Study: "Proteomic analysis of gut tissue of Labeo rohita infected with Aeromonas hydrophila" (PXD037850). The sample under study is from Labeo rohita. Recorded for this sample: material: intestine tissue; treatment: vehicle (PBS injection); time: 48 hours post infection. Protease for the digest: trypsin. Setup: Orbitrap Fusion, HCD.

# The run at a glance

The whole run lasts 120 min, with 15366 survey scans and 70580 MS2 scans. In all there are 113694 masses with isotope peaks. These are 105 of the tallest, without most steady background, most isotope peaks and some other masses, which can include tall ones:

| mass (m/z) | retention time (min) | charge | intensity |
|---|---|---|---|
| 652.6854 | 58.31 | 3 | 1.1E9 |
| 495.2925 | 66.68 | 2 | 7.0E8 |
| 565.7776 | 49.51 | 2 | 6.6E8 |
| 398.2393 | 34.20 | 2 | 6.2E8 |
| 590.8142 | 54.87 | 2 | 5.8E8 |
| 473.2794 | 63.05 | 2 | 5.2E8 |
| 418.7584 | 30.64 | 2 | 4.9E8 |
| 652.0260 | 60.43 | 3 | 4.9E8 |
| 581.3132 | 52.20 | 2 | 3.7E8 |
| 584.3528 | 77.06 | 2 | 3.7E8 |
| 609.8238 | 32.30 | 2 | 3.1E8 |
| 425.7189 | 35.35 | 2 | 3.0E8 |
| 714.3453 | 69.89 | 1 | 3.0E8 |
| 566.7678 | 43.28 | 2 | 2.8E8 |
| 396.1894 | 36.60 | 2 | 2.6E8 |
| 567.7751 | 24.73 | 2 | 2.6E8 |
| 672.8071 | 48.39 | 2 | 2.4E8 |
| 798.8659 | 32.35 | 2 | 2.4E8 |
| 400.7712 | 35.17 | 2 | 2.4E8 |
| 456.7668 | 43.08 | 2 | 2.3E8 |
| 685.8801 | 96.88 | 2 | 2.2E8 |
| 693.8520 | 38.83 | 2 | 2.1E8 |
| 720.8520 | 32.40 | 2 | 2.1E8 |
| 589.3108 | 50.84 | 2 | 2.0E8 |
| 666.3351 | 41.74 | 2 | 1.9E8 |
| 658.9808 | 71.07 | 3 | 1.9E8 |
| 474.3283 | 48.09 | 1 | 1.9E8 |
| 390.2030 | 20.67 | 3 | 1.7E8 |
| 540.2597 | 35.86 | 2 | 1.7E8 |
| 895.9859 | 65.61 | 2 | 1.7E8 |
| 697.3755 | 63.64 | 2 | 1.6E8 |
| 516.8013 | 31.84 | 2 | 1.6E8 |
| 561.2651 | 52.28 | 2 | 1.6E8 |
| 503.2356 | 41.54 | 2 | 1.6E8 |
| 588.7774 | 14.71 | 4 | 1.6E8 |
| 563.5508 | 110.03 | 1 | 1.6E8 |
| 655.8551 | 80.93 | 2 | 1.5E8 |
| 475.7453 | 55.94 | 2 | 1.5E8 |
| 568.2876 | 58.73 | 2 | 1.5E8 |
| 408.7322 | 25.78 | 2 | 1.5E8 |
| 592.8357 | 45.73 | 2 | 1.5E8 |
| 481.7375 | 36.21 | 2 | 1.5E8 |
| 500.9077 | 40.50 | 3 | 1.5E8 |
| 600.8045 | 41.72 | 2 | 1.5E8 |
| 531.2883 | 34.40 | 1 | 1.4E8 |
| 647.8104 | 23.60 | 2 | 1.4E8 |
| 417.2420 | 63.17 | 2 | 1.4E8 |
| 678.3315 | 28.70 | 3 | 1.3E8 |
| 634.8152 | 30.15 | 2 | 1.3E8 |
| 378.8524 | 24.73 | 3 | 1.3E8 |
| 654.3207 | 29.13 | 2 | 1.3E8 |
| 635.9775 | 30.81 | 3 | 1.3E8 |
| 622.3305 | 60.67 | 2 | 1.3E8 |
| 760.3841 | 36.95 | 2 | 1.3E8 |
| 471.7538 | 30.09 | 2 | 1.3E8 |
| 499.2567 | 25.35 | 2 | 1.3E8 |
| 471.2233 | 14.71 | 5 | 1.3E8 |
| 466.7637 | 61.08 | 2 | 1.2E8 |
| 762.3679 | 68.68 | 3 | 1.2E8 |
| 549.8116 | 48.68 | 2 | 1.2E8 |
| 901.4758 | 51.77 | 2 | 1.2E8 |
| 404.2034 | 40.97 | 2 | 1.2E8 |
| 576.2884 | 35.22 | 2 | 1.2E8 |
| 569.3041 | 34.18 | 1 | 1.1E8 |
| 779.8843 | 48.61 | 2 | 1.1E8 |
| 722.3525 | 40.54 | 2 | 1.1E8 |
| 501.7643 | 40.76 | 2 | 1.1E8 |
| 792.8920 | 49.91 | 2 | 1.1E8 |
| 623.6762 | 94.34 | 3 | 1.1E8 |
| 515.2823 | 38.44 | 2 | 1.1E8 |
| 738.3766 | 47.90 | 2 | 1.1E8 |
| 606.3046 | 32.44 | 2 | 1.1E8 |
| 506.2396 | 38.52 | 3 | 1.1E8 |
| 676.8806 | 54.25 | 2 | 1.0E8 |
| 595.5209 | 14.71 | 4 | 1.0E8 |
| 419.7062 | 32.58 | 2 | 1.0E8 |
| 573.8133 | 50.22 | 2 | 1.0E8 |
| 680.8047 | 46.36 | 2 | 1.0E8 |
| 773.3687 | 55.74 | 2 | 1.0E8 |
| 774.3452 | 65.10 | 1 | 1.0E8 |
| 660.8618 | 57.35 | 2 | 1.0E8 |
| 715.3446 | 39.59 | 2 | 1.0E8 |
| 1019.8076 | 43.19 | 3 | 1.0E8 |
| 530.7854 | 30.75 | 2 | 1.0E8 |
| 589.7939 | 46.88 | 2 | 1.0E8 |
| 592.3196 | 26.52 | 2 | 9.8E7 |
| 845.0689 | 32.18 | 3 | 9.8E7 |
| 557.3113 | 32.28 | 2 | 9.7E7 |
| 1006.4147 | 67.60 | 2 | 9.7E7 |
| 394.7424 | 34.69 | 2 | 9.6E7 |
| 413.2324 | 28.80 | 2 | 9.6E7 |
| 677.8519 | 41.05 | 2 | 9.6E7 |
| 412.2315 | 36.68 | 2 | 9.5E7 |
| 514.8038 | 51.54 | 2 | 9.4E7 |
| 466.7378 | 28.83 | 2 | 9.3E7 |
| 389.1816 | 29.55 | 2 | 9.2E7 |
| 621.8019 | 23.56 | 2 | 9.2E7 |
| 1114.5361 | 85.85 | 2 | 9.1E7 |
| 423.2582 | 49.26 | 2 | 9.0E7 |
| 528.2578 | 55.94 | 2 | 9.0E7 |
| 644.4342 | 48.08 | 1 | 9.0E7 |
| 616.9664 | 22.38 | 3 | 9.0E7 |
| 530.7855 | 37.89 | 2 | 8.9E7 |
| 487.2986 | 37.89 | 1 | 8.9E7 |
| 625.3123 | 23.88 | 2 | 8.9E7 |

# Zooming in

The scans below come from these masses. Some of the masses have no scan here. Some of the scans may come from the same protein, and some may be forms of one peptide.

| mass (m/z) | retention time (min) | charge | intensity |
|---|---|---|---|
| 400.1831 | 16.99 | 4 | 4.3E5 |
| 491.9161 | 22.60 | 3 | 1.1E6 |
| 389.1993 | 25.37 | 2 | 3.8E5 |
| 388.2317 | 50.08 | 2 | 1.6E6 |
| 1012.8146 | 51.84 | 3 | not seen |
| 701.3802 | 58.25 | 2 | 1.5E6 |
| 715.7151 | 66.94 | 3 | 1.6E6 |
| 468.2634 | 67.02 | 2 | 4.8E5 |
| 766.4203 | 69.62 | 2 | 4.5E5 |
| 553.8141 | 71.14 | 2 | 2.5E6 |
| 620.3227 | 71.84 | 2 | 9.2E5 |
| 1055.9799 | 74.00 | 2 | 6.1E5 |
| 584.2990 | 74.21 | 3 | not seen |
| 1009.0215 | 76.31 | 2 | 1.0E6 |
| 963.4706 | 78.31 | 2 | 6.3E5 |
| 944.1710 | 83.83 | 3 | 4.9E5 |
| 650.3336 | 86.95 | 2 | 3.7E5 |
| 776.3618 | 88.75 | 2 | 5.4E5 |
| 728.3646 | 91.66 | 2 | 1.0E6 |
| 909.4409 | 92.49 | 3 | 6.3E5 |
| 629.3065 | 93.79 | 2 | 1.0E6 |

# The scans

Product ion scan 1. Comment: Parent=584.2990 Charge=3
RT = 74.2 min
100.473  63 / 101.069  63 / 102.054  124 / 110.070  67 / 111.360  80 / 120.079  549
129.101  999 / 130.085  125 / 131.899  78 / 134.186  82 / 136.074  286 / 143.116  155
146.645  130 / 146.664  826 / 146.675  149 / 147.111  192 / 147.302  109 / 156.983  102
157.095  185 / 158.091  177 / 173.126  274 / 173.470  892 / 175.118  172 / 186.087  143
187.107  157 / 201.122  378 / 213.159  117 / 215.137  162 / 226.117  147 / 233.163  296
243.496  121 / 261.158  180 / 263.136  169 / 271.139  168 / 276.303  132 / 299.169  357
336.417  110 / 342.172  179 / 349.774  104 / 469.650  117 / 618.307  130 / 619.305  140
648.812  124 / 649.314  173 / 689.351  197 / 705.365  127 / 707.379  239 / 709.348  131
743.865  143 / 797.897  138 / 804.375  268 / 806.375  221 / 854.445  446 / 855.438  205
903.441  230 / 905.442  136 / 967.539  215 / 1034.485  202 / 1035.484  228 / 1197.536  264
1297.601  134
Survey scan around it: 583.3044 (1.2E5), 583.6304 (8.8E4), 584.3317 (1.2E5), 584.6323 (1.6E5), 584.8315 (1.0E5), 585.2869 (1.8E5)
Fragment ions: 147.111 y1 +K; 618.307 y5; 689.351 y6 +A; 804.375 y7 +D; 903.441 y8 +V; 1034.485 y9 +M; 1197.536 y10 +Y; 648.812 y11²⁺ +V; 705.365 y12²⁺ +I; 797.897 y14²⁺ +NA; 157.095 b2 +GV; 271.139 b3 +N; 342.172 b4 +A; 130.085 y1-NH3; 129.101 a2; 299.169 internal NAI; 102.054 E immonium; 136.074 Y immonium; 649.314 y11²⁺ M+1; 1035.484 y9 M+1
Likeliest peptide: GVNAIVYMVDAADREK
Match confidence: almost certain, 99%
Next best: none
Protein: ADP-ribosylation factor 8B (ROHU_013269, A0A498L6D9)

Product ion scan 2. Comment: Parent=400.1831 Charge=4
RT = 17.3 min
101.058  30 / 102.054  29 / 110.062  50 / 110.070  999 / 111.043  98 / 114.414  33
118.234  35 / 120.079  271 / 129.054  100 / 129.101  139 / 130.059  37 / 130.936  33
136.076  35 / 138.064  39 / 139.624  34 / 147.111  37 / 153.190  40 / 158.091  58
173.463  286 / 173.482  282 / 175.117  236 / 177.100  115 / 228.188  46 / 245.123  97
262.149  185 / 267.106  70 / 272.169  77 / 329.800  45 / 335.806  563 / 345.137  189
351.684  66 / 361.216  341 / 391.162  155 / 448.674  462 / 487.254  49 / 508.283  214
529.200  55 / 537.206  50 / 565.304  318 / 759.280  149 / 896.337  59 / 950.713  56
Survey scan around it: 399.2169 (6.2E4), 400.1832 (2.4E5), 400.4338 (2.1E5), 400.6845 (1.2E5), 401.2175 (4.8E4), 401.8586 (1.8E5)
Fragment ions: 175.117 y1 +R; 262.149 y2 +S; 361.216 y3 +V; 508.283 y4 +F; 565.304 y5 +G; 351.684 y6²⁺ +H; 267.106 b2 +HE; 391.162 b6²⁺; 896.337 b7 +D; 448.674 b7²⁺; 345.137 b8³⁺ +H; 158.091 y1-NH3; 245.123 y2-NH3; 102.054 E immonium; 110.070 H immonium; 120.079 F immonium
Likeliest peptide: HEDRQDDHGFVSR
Match confidence: almost certain, 99%
Next best: none
Protein: Alpha-crystallin B chain (H4Q32_002421, A0ABQ8MPU8)

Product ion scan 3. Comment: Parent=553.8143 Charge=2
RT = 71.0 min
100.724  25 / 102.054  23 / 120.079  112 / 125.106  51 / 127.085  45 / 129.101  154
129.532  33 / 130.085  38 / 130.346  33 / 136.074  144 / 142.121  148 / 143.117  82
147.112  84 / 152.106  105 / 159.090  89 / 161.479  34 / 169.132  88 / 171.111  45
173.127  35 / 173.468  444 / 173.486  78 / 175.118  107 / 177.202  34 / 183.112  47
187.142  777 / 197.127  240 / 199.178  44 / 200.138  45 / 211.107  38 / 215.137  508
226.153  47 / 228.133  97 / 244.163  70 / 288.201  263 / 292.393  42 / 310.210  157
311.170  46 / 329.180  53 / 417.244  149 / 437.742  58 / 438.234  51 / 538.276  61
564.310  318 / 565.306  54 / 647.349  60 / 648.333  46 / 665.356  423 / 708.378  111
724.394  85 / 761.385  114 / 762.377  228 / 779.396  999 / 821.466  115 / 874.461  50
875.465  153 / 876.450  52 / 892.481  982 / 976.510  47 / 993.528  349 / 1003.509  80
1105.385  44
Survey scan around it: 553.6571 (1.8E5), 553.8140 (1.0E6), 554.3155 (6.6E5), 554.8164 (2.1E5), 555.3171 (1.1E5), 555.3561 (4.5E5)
Fragment ions: 175.118 y1 +R; 288.201 y2 +L; 417.244 y3 +E; 564.310 y4 +F; 665.356 y5 +T; 779.396 y6 +N; 892.481 y7 +L; 993.528 y8 +T; 215.137 b2 +LT; 647.349 y5-H2O; 648.333 y5-NH3; 761.385 y6-H2O; 762.377 y6-NH3; 437.742 y7-H2O²⁺; 438.234 y7-NH3²⁺; 976.510 y8-NH3; 197.127 b2-H2O; 310.210 b3-H2O; 187.142 a2; 200.138 internal LN-CO; 228.133 internal LN; 311.170 internal TLN-H2O; 329.180 internal TLN; 102.054 E immonium; 120.079 F immonium
Likeliest peptide: LTLNTFELR
Match confidence: almost certain, 99%
Next best: none
Protein: Lysosome-associated membrane glyco 2-like isoform X1 (ROHU_032314, A0A498LL15)

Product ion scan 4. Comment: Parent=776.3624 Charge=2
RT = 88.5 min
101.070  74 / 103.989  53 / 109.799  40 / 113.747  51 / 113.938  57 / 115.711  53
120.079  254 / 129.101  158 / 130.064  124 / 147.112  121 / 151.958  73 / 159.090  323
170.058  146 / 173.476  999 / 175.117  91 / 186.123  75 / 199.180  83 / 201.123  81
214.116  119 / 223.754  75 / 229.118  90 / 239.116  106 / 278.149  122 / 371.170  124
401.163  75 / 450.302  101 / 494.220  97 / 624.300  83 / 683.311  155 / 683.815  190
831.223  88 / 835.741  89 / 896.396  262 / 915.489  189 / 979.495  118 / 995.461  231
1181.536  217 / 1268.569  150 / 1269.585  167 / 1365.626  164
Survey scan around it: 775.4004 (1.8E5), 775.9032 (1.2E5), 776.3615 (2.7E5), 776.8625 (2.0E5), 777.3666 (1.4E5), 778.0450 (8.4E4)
Fragment ions: 147.112 y1 +K; 278.149 y2 +M; 494.220 y4 +SE; 896.396 y8; 995.461 y9 +V; 1181.536 y10 +W; 1268.569 y11 +S; 1365.626 y12 +P; 683.311 y12²⁺; 371.170 b3 +WPS; 129.101 y1-H2O; 159.090 W immonium; 683.815 y12²⁺ M+1
Likeliest peptide: WPSWVDSSLSEMK
Match confidence: almost certain, 99%
Next best: none
Protein: Alpha-crystallin B chain (H4Q32_002421, A0ABQ8MPU8)

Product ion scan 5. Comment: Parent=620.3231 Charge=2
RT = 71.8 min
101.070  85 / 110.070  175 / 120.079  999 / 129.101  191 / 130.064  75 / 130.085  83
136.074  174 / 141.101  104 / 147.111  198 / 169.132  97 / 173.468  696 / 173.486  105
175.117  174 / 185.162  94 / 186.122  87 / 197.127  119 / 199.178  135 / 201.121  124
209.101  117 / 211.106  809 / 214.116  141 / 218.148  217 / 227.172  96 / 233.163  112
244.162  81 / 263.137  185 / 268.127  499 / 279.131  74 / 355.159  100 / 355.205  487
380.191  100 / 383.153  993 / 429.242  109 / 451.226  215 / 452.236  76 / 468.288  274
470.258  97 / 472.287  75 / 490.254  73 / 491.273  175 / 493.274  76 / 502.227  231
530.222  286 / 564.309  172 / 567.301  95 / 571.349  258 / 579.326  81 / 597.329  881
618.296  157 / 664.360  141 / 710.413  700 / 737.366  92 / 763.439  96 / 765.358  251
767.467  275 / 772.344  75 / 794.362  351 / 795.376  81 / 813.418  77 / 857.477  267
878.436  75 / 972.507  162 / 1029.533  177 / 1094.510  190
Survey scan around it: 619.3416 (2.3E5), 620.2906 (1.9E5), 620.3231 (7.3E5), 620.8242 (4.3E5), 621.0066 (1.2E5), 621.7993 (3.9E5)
Fragment ions: 147.111 y1 +K; 218.148 y2 +A; 355.205 y3 +H; 468.288 y4 +I; 597.329 y5 +E; 710.413 y6 +I; 857.477 y7 +F; 429.242 y7²⁺; 972.507 y8 +D; 1029.533 y9 +G; 211.106 b2 +IN(-17.03); 268.127 b3 +G; 383.153 b4 +D; 530.222 b5 +F; 772.344 b7 +IE; 129.101 y1-H2O; 130.085 y1-NH3; 201.121 y2-NH3; 355.159 a4; 502.227 a5; 209.101 internal HA; 380.191 internal EIH; 451.226 internal EIHA; 493.274 internal IEIH; 110.070 H immonium; 120.079 F immonium
Likeliest peptide: IN(-17.03)GDFIEIHAK
Match confidence: more likely than not, 75%
Next best: none
Protein: Alpha-crystallin B chain (H4Q32_002421, A0ABQ8MPU8), if the peptide is right

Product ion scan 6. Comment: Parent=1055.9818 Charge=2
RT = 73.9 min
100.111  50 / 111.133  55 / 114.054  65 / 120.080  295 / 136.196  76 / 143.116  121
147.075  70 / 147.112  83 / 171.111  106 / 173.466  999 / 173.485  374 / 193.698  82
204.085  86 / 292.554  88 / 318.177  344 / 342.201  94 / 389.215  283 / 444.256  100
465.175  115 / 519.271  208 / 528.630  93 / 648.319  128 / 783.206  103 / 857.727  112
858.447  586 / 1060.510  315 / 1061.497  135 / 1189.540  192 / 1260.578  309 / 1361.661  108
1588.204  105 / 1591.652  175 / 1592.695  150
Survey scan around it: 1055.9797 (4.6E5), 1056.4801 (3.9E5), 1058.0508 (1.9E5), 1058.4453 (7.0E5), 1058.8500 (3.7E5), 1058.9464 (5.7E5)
Fragment ions: 147.112 y1 +K; 519.271 y5; 648.319 y6 +E; 858.447 y8 +PL; 1060.510 y10 +SD; 1189.540 y11 +E; 1260.578 y12 +A; 1361.661 y13 +T; 1591.652 y15 +DD; 171.111 b2 +AV; 318.177 b3 +F; 389.215 b4 +A; 1592.695 b15; 143.116 a2; 465.175 internal FAMD; 120.080 F immonium
Likeliest peptide: AVFAMDDTAESDPLETEAAK
Match confidence: almost certain, 99%
Next best: none
Protein: Succinyl-CoA synthetase beta chain (ROHU_023556, A0A498MPS1)

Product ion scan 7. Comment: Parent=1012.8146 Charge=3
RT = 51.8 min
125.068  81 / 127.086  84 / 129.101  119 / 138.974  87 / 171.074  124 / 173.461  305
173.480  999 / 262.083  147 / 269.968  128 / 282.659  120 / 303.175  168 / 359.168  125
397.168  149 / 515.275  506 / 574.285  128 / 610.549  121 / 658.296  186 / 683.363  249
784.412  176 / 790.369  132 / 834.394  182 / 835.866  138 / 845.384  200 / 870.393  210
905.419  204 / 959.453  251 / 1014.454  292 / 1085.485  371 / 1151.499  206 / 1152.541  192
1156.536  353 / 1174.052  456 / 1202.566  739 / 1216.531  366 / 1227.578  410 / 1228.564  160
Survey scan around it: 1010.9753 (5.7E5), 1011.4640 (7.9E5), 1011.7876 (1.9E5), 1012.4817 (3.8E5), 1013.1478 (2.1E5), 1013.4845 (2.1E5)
Fragment ions: 515.275 y5; 683.363 y7 +PA; 784.412 y8 +T; 1014.454 y10 +DD; 1085.485 y11 +A; 1156.536 y12 +A; 1227.578 y13 +A; 658.296 b6; 834.394 b17²⁺; 905.419 b19²⁺ +AA; 129.101 y1-H2O
Likeliest peptide: TESKPDPPPTSASTEAAAAAAADDTPAPAAEK
Match confidence: highly likely, 90%
Next best: none
Protein: Enoyl reductase (ER) domain-containing protein (H4Q32_010288, A0ABQ8MUC1)

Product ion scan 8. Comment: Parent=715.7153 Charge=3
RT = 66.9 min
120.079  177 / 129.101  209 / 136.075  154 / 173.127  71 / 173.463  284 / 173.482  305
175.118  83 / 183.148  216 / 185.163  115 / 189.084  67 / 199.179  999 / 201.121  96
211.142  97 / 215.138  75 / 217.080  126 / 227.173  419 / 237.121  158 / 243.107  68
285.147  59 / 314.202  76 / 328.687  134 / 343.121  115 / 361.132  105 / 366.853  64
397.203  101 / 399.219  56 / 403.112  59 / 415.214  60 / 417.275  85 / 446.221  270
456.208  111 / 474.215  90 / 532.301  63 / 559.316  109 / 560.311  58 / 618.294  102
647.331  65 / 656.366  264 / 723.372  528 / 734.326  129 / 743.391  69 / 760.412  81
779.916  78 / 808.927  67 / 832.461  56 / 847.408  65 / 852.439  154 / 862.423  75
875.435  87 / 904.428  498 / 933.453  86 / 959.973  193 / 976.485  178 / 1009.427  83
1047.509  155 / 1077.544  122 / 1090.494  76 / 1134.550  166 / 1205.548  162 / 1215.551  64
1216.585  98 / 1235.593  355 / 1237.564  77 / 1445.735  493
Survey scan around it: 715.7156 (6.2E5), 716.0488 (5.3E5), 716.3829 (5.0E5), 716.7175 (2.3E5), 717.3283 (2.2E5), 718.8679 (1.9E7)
Fragment ions: 417.275 y4; 532.301 y5 +D; 647.331 y6 +D; 760.412 y7 +L; 875.435 y8 +D; 976.485 y9 +T; 1047.509 y10 +A; 1134.550 y11 +S; 1235.593 y12 +T; 618.294 y12²⁺; 1445.735 y14 +PI; 723.372 y14²⁺; 779.916 y15²⁺ +L; 959.973 y19²⁺; 227.173 b2 +IL; 314.202 b3 +S; 129.101 y1-H2O; 743.391 y7-NH3; 199.179 a2; 361.132 internal SESG; 399.219 internal PITS
Likeliest peptide: ILSESGLPITSATDLDDAAKK
Match confidence: almost certain, 99%
Next best: none
Protein: Succinyl-CoA synthetase beta chain (ROHU_023556, A0A498MPS1)
Probably mixed in: ILDSVGIEVDDTR [z=2] - 175.118 y1; 734.326 y6; 847.408 y7; 904.428 y8; 1205.548 y11

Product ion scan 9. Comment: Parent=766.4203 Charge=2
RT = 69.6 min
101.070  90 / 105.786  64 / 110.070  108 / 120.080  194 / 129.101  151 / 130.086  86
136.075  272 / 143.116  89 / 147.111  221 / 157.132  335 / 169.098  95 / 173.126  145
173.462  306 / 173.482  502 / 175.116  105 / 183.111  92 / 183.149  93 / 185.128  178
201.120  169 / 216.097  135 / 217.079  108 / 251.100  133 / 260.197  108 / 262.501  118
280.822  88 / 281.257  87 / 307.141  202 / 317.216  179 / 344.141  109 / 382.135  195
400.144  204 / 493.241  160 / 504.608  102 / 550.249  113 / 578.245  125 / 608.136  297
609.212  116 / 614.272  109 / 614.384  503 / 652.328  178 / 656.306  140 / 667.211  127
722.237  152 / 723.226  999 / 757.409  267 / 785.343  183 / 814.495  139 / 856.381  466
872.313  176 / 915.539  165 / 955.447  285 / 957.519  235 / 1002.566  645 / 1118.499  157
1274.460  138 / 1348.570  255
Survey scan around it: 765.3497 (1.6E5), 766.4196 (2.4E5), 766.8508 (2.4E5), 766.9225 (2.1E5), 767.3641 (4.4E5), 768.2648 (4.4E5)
Fragment ions: 147.111 y1 +K; 260.197 y2 +I; 317.216 y3 +G; 614.384 y6 +PSL; 814.495 y8 +SL; 915.539 y9 +T; 1002.566 y10 +S; 216.097 b2 +QS; 129.101 y1-H2O; 130.086 y1-NH3; 400.144 b4-NH3; 101.070 a1; 757.409 parent-H2O²⁺
Likeliest peptide: QSNSLSTSLPSLGIK
Match confidence: almost certain, 99%
Next best: none
Protein: Protein Z-dependent protease inhibitor (H4Q32_014803, A0ABQ8LQR9)
Probably mixed in: ALDDYVAEYSVC(+57.02)K [z=2] - 185.128 b2; 307.141 y2; 493.241 y4; 785.343 y6; 856.381 y7; 955.447 y8

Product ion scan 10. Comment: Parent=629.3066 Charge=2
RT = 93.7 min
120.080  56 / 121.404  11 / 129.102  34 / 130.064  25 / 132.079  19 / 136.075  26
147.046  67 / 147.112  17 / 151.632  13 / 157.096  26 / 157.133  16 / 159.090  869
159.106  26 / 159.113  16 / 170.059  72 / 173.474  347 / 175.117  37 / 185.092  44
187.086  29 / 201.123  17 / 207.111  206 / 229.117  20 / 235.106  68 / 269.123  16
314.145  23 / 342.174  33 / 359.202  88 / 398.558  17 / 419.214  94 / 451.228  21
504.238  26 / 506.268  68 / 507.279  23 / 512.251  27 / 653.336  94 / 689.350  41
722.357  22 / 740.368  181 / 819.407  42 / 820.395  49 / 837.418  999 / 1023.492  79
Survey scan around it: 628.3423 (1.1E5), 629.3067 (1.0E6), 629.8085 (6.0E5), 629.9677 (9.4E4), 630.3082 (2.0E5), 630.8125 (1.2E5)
Fragment ions: 175.117 y1 +R; 359.202 y3 +PS; 506.268 y4 +F; 653.336 y5 +F; 740.368 y6 +S; 837.418 y7 +P; 419.214 y7²⁺; 1023.492 y8 +W; 512.251 y8²⁺; 235.106 b2 +SF; 342.174 y3-NH3; 722.357 y6-H2O; 819.407 y7-H2O; 820.395 y7-NH3; 207.111 a2; 157.096 internal PS-CO; 185.092 internal PS; 120.080 F immonium; 159.090 W immonium
Likeliest peptide: SFWPSFFPSR
Match confidence: almost certain, 99%
Next best: none
Protein: Alpha-crystallin B chain (H4Q32_002421, A0ABQ8MPU8)

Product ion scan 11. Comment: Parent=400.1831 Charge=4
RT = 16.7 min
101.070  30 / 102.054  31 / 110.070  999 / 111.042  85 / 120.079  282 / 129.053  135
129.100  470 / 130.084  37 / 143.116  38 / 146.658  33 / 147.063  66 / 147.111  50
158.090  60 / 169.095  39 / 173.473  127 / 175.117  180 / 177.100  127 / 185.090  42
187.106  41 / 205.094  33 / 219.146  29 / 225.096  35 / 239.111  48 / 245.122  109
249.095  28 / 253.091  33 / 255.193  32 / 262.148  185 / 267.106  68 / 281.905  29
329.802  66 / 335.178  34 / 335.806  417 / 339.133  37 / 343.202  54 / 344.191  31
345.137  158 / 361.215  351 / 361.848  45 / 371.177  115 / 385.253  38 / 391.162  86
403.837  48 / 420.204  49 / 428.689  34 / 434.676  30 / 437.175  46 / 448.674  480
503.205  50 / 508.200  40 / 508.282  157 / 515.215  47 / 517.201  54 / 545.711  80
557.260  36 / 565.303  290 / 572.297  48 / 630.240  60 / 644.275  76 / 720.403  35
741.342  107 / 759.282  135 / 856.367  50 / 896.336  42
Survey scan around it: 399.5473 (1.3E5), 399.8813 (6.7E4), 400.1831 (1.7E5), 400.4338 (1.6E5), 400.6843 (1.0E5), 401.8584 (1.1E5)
The same precursor as scan 2. Recurring here: that scan's b7, b7²⁺, b8³⁺, y1, y2, y3, y4 and y5.
Fragment ions: 175.117 y1 +R; 262.148 y2 +S; 361.215 y3 +V; 508.282 y4 +F; 565.303 y5 +G; 267.106 b2 +HE; 391.162 b6²⁺; 896.336 b7 +D; 448.674 b7²⁺; 517.201 b8²⁺ +H; 345.137 b8³⁺; 545.711 b9²⁺ +G; 158.090 y1-NH3; 245.122 y2-NH3; 343.202 y3-H2O; 344.191 y3-NH3; 249.095 b2-H2O; 508.200 b8-H2O²⁺; 239.111 a2; 169.095 internal VS-H2O; 177.100 internal GF-CO; 187.106 internal VS; 205.094 internal GF; 225.096 internal DH-CO; 253.091 internal DH; 515.215 internal DRQD; 101.070 Q immonium; 102.054 E immonium; 110.070 H immonium; 120.079 F immonium
Likeliest peptide: HEDRQDDHGFVSR
Match confidence: almost certain, 99%
Next best: none
Protein: Alpha-crystallin B chain (H4Q32_002421, A0ABQ8MPU8)

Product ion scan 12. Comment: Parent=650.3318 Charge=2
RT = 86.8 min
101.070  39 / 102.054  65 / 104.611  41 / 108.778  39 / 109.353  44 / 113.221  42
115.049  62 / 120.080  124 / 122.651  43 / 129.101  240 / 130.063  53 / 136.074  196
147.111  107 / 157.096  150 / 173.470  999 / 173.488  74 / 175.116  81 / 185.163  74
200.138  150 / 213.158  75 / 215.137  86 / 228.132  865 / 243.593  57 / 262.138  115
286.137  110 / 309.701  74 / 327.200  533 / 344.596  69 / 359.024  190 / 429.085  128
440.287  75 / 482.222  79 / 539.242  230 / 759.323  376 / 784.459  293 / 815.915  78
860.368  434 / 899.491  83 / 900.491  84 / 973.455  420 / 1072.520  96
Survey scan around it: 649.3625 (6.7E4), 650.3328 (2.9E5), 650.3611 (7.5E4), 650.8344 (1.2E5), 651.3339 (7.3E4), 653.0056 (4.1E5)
Fragment ions: 147.111 y1 +K; 262.138 y2 +D; 482.222 y4 +GY; 539.242 y5 +G; 759.323 y7 +GY; 860.368 y8 +T; 973.455 y9 +L; 1072.520 y10 +V; 115.049 b1 +(+43.01)-A; 228.132 b2 +L; 327.200 b3 +V; 440.287 b4 +L; 129.101 y1-H2O; 200.138 a2; 185.163 internal LV-CO; 213.158 internal LV; 215.137 internal LT; 136.074 Y immonium
Likeliest peptide: (+43.01)-ALVLTGYGGYDK
Match confidence: highly likely, 85%
Next best: none
Protein: Enoyl reductase (ER) domain-containing protein (H4Q32_010288, A0ABQ8MUC1)

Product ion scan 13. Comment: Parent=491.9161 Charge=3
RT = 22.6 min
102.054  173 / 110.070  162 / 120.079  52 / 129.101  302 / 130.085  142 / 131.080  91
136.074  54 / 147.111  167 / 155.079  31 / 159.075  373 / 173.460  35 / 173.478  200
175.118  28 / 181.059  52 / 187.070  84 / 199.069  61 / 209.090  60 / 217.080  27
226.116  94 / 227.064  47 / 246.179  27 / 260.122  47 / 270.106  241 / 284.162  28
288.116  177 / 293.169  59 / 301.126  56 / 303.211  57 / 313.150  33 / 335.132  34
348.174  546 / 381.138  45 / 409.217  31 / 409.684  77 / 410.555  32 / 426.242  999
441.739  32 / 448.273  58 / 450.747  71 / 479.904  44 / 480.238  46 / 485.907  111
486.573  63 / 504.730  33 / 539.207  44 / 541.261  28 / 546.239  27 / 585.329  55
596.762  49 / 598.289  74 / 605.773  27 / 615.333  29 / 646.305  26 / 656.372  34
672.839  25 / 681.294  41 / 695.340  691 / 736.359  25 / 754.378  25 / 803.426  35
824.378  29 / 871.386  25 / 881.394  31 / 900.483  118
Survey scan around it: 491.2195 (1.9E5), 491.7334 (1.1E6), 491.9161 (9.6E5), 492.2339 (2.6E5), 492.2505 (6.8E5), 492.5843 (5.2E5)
Fragment ions: 147.111 y1 +K; 246.179 y2 +V; 448.273 y4 +TT; 585.329 y5 +H; 293.169 y5²⁺; 656.372 y6 +A; 803.426 y7 +F; 900.483 y8 +P; 450.747 y8²⁺; 615.333 y11²⁺ +SNK; 410.555 y11³⁺; 672.839 y12²⁺ +D; 409.684 b7²⁺; 129.101 y1-H2O; 130.085 y1-NH3; 284.162 y5-H2O²⁺; 441.739 y8-H2O²⁺; 227.064 b2-H2O; 871.386 b8-H2O; 504.730 b9-H2O²⁺; 605.773 b11-H2O²⁺; 102.054 a1; 217.080 a2; 485.907 parent-H2O³⁺; 110.070 H immonium; 120.079 F immonium
Likeliest peptide: EDSNKPFAHTTVK
Match confidence: almost certain, 99%
Next best: none
Protein: RRM domain-containing protein (H4Q32_015511, A0ABQ8LFR7)
Probably mixed in: TGEPGDPGPR [z=2] - 159.075 b2; 175.118 y1; 288.116 b3; 426.242 y4; 598.289 y6; 695.340 y7; 824.378 y8

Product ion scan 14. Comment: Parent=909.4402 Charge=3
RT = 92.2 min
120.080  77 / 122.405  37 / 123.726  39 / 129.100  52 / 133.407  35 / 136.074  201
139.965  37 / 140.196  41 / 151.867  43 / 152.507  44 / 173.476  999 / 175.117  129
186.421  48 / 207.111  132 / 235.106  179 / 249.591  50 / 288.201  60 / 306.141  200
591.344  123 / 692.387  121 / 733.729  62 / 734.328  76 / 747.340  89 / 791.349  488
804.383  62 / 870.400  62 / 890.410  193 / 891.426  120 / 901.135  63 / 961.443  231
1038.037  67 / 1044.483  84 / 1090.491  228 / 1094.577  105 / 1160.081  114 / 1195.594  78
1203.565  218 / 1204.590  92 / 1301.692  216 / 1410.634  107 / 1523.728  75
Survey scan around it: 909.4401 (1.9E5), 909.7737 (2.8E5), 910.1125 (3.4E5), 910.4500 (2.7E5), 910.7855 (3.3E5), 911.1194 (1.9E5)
Fragment ions: 175.117 y1 +R; 734.328 y6; 791.349 y7 +G; 890.410 y8 +V; 961.443 y9 +A; 1090.491 y10 +E; 1203.565 y11 +I; 591.344 b6; 692.387 b7 +T; 1410.634 b14; 1523.728 b15 +I
Likeliest peptide: LPSPPVTPGMEC(+57.02)SGIIEAVGEDVTDR
Match confidence: highly likely, 90%
Next best: none
Protein: Enoyl reductase (ER) domain-containing protein (H4Q32_010288, A0ABQ8MUC1)

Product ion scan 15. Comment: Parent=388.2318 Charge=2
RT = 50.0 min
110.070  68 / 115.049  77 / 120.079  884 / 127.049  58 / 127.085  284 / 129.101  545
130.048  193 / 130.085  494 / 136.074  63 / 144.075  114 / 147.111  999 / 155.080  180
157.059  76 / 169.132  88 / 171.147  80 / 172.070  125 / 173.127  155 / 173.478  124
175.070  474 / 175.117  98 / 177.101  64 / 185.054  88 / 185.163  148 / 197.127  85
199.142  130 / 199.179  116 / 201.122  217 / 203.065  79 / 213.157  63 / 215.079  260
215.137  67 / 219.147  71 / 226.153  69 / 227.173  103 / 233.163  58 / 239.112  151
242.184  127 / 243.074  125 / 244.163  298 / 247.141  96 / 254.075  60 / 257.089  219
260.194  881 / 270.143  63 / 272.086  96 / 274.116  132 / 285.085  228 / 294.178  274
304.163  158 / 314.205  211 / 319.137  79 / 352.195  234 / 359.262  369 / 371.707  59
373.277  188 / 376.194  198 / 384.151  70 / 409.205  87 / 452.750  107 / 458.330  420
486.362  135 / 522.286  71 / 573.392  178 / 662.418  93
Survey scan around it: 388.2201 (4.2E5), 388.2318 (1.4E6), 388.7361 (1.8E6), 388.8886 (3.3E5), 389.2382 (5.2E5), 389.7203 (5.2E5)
Fragment ions: 147.111 y1 +K; 260.194 y2 +L; 373.277 y3 +L; 486.362 y4 +L; 573.392 y5 +S; 203.065 b2 +DS; 129.101 y1-H2O; 130.085 y1-NH3; 242.184 y2-H2O; 185.054 b2-H2O; 272.086 b3-H2O; 175.070 a2; 314.205 internal SLL
Likeliest peptide: DSSLLLK
Match confidence: highly likely, 95%
Next best: none
Protein: Lysosome-associated membrane glyco 2-like isoform X1 (ROHU_032314, A0A498LL15)

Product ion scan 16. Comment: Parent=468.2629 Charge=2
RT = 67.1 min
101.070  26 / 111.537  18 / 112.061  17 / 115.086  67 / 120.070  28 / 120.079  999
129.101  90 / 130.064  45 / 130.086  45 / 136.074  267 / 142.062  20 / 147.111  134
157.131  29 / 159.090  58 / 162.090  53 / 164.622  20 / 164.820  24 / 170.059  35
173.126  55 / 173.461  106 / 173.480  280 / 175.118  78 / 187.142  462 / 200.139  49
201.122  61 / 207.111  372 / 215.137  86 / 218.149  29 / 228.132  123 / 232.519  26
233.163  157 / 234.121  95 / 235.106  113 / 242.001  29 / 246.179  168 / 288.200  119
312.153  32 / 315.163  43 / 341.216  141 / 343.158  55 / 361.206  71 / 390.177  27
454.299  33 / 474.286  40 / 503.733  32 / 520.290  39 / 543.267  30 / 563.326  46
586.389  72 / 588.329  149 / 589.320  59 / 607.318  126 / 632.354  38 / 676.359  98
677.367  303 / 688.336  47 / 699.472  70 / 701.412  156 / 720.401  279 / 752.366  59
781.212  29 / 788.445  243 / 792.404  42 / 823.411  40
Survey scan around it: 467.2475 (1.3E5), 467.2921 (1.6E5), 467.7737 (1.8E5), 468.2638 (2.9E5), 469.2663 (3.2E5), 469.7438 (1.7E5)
Fragment ions: 147.111 y1 +K; 246.179 y2 +V; 361.206 y3 +D; 474.286 y4 +L; 588.329 y5 +N; 701.412 y6 +L; 788.445 y7 +S; 235.106 b2 +FS; 129.101 y1-H2O; 130.086 y1-NH3; 207.111 a2; 315.163 internal SLN; 341.216 internal LNL; 343.158 internal NLD; 120.079 F immonium
Likeliest peptide: FSLNLDVK
Match confidence: almost certain, 99%
Next best: none
Protein: Alpha-crystallin B chain (H4Q32_002421, A0ABQ8MPU8)

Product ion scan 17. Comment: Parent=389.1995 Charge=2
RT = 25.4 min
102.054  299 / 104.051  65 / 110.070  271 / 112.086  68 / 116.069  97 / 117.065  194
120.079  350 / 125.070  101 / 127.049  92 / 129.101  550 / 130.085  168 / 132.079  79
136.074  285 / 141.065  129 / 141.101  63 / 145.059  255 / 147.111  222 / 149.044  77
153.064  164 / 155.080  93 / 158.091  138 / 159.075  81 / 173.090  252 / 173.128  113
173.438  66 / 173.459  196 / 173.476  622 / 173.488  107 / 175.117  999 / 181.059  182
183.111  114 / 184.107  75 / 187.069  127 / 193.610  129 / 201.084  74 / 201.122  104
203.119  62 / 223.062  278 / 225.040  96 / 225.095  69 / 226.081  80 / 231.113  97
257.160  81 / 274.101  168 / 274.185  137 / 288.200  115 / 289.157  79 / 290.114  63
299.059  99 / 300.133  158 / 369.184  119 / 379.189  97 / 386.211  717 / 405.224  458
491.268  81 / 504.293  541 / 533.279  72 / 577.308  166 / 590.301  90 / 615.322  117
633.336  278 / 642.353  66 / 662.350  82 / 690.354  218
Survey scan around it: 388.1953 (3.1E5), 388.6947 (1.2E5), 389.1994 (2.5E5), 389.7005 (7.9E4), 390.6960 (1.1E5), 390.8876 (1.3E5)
Fragment ions: 175.117 y1 +R; 274.185 y2 +V; 405.224 y3 +M; 504.293 y4 +V; 633.336 y5 +E; 690.354 y6 +G; 145.059 b2 +SG; 274.101 b3 +E; 158.091 y1-NH3; 257.160 y2-NH3; 615.322 y5-H2O; 127.049 b2-H2O; 117.065 a2; 102.054 E immonium; 104.051 M immonium; 112.086 R-NH3 immonium
Likeliest peptide: SGEVMVR
Match confidence: almost certain, 99%
Next best: none
Protein: Enoyl reductase (ER) domain-containing protein (H4Q32_010288, A0ABQ8MUC1)

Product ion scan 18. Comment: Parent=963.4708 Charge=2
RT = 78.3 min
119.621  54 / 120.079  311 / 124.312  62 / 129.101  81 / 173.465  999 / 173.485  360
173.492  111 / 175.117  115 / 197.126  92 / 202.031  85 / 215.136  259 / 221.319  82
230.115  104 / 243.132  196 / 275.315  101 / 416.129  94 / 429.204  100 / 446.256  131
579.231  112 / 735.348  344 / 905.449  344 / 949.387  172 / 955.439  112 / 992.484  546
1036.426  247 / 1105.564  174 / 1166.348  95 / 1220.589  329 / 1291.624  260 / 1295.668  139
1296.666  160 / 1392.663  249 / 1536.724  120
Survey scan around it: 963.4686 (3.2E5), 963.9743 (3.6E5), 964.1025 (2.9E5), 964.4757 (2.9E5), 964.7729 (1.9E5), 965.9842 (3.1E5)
Fragment ions: 446.256 y4; 735.348 y7 +SSD; 905.449 y9 +GI; 992.484 y10 +S; 1105.564 y11 +L; 1220.589 y12 +D; 1291.624 y13 +A; 1392.663 y14 +T; 1536.724 y16 +GS; 243.132 b2 +EI; 129.101 y1-H2O; 429.204 b4-H2O; 215.136 a2; 120.079 F immonium
Likeliest peptide: EIFGSTADLSGISSDEGLK
Match confidence: almost certain, 99%
Next best: none
Protein: Protein Z-dependent protease inhibitor (H4Q32_014803, A0ABQ8LQR9)

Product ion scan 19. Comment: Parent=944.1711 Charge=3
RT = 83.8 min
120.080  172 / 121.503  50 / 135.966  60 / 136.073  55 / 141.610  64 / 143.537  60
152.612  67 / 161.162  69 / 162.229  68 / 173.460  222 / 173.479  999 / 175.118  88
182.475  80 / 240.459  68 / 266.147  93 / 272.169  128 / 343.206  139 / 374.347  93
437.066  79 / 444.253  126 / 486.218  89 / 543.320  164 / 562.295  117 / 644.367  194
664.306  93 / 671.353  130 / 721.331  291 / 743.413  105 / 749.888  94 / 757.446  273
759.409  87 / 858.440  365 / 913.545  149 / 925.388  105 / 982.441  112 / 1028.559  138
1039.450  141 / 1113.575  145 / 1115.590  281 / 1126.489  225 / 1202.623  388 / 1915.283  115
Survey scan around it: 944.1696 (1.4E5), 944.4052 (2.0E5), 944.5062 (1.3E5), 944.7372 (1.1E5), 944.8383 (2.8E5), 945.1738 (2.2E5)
Fragment ions: 175.118 y1 +R; 272.169 y2 +P; 343.206 y3 +A; 444.253 y4 +T; 543.320 y5 +V; 644.367 y6 +T; 757.446 y7 +L; 913.545 y9 +GV; 1028.559 y10 +D; 1115.590 y11 +S; 1202.623 y12 +S; 743.413 b7; 858.440 b8 +D; 671.353 b13²⁺; 1113.575 y23-H2O²⁺; 562.295 b11-H2O²⁺; 136.073 Y immonium
Likeliest peptide: YRVPAGVDPVSVTSSLSSDGVLTVTAPR
Match confidence: almost certain, 99%
Next best: none
Protein: Alpha-crystallin B chain (H4Q32_002421, A0ABQ8MPU8)

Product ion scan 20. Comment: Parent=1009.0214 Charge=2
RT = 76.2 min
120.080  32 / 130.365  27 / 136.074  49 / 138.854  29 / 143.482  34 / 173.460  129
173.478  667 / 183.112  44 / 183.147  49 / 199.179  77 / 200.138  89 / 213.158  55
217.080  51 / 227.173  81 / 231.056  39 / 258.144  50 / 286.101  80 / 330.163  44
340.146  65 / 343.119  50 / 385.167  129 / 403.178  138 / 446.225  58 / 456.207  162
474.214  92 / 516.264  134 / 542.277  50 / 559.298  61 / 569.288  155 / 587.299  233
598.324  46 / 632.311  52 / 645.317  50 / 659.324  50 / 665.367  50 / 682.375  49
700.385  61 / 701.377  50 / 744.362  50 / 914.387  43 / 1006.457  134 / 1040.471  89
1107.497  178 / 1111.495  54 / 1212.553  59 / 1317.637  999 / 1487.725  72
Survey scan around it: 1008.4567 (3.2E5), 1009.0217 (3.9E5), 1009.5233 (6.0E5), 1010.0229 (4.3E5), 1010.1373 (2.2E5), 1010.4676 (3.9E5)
Relative to scan 8, this peptide measures about 128.10 Da lighter. Shared peaks include scan 8's b2. Moved by the same mass, divided by the ion's charge: scan 8's y11 to 1006.457 (y10 here), y12 to 1107.497 (y11 here), y14 to 1317.637 (y13 here), y14²⁺ to 659.324 (y13²⁺ here).
Fragment ions: 1006.457 y10; 1107.497 y11 +T; 1317.637 y13 +PI; 659.324 y13²⁺; 227.173 b2 +IL; 587.299 b6; 700.385 b7 +L; 200.138 y2-H2O; 569.288 b6-H2O; 682.375 b7-H2O; 199.179 a2; 217.080 internal SE; 258.144 internal SGL; 330.163 internal LSE
Likeliest peptide: ILSESGLPITSATDLDDAAK
Match confidence: highly likely, 90%
Next best: none
Protein: Succinyl-CoA synthetase beta chain (ROHU_023556, A0A498MPS1)

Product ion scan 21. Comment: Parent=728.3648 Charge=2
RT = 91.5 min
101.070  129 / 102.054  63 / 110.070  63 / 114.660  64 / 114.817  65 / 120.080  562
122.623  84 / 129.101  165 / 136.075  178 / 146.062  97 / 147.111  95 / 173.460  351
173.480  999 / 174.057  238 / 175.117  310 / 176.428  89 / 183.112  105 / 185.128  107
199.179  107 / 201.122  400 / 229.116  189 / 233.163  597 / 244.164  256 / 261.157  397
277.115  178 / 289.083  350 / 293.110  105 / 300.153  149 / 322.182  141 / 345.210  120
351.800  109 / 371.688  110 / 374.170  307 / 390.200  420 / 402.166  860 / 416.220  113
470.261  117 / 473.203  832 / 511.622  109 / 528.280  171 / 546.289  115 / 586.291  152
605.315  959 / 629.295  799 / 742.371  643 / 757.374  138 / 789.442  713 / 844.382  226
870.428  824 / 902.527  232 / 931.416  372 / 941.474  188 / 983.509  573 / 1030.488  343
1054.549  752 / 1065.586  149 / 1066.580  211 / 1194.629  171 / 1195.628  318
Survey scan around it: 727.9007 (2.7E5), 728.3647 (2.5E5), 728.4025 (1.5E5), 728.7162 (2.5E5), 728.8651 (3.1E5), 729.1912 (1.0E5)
Fragment ions: 175.117 y1 +R; 322.182 y2 +F; 605.315 y4 +PW; 742.371 y5 +H; 371.688 y5²⁺; 870.428 y6 +Q; 983.509 y7 +I; 1054.549 y8 +A; 174.057 b1 +(+42.01)-M; 289.083 b2 +D; 402.166 b3 +I; 473.203 b4 +A; 586.291 b5 +I; 146.062 a1; 374.170 a3; 185.128 internal IA; 300.153 internal DIA; 101.070 Q immonium; 110.070 H immonium; 120.080 F immonium
Likeliest peptide: (+42.01)-MDIAIQHPWFR
Match confidence: almost certain, 99%
Next best: none
Protein: Alpha-crystallin B chain (H4Q32_002421, A0ABQ8MPU8)
Probably mixed in: EVLGSVLDQIVVSSQPNGADR [z=3] - 229.116 b2; 629.295 y6; 844.382 y8; 931.416 y9; 1030.488 y10

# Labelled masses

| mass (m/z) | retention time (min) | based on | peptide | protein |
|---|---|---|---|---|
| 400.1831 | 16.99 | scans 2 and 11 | HEDRQDDHGFVSR | Alpha-crystallin B chain (A0ABQ8MPU8) |
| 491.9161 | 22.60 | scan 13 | EDSNKPFAHTTVK | RRM domain-containing protein (A0ABQ8LFR7) |
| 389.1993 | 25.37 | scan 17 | SGEVMVR | Enoyl reductase (ER) domain-containing protein (A0ABQ8MUC1) |
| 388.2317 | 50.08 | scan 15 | DSSLLLK | Lysosome-associated membrane glyco 2-like isoform X1 (A0A498LL15) |
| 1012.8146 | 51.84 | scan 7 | TESKPDPPPTSASTEAAAAAAADDTPAPAAEK | Enoyl reductase (ER) domain-containing protein (A0ABQ8MUC1) |
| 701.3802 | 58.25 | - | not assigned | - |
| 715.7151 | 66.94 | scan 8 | ILSESGLPITSATDLDDAAKK | Succinyl-CoA synthetase beta chain (A0A498MPS1) |
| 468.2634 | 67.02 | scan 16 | FSLNLDVK | Alpha-crystallin B chain (A0ABQ8MPU8) |
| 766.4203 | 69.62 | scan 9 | QSNSLSTSLPSLGIK | Protein Z-dependent protease inhibitor (A0ABQ8LQR9) |
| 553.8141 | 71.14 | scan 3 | LTLNTFELR | Lysosome-associated membrane glyco 2-like isoform X1 (A0A498LL15) |
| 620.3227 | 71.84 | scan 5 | IN(-17.03)GDFIEIHAK (uncertain) | Alpha-crystallin B chain (A0ABQ8MPU8), if the peptide is right |
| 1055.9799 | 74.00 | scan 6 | AVFAMDDTAESDPLETEAAK | Succinyl-CoA synthetase beta chain (A0A498MPS1) |
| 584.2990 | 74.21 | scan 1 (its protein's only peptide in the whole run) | GVNAIVYMVDAADREK | ADP-ribosylation factor 8B (A0A498L6D9) (rests on one peptide) |
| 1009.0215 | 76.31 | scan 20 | ILSESGLPITSATDLDDAAK | Succinyl-CoA synthetase beta chain (A0A498MPS1) |
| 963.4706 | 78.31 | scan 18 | EIFGSTADLSGISSDEGLK | Protein Z-dependent protease inhibitor (A0ABQ8LQR9) |
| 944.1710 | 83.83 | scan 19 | YRVPAGVDPVSVTSSLSSDGVLTVTAPR | Alpha-crystallin B chain (A0ABQ8MPU8) |
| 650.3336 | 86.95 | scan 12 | (+43.01)-ALVLTGYGGYDK | Enoyl reductase (ER) domain-containing protein (A0ABQ8MUC1) |
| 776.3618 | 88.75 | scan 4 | WPSWVDSSLSEMK | Alpha-crystallin B chain (A0ABQ8MPU8) |
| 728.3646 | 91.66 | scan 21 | (+42.01)-MDIAIQHPWFR | Alpha-crystallin B chain (A0ABQ8MPU8) |
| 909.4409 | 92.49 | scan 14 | LPSPPVTPGMEC(+57.02)SGIIEAVGEDVTDR | Enoyl reductase (ER) domain-containing protein (A0ABQ8MUC1) |
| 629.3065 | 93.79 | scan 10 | SFWPSFFPSR | Alpha-crystallin B chain (A0ABQ8MPU8) |

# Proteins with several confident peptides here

- Scans 2, 4, 10, 11, 16, 19 and 21: 6 peptides of Alpha-crystallin B chain (H4Q32_002421, A0ABQ8MPU8). These scans cover residues 1-11, 13-22, 51-63, 69-76, 98-110 and 116-143 of its 169 residues. Scan 5 may belong here too.
- Scans 3 and 15: 2 peptides of Lysosome-associated membrane glyco 2-like isoform X1 (ROHU_032314, A0A498LL15). These scans cover residues 37-43 and 109-117 of its 176 residues.
- Scans 6, 8 and 20: 3 peptides of Succinyl-CoA synthetase beta chain (ROHU_023556, A0A498MPS1). These scans cover residues 132-151 and 264-284 of its 292 residues.
- Scans 7, 12, 14 and 17: 4 peptides of Enoyl reductase (ER) domain-containing protein (H4Q32_010288, A0ABQ8MUC1). These scans cover residues 32-63, 74-85, 99-105 and 126-151 of its 471 residues.
- Scans 9 and 18: 2 peptides of Protein Z-dependent protease inhibitor (H4Q32_014803, A0ABQ8LQR9). These scans cover residues 293-326 of its 391 residues.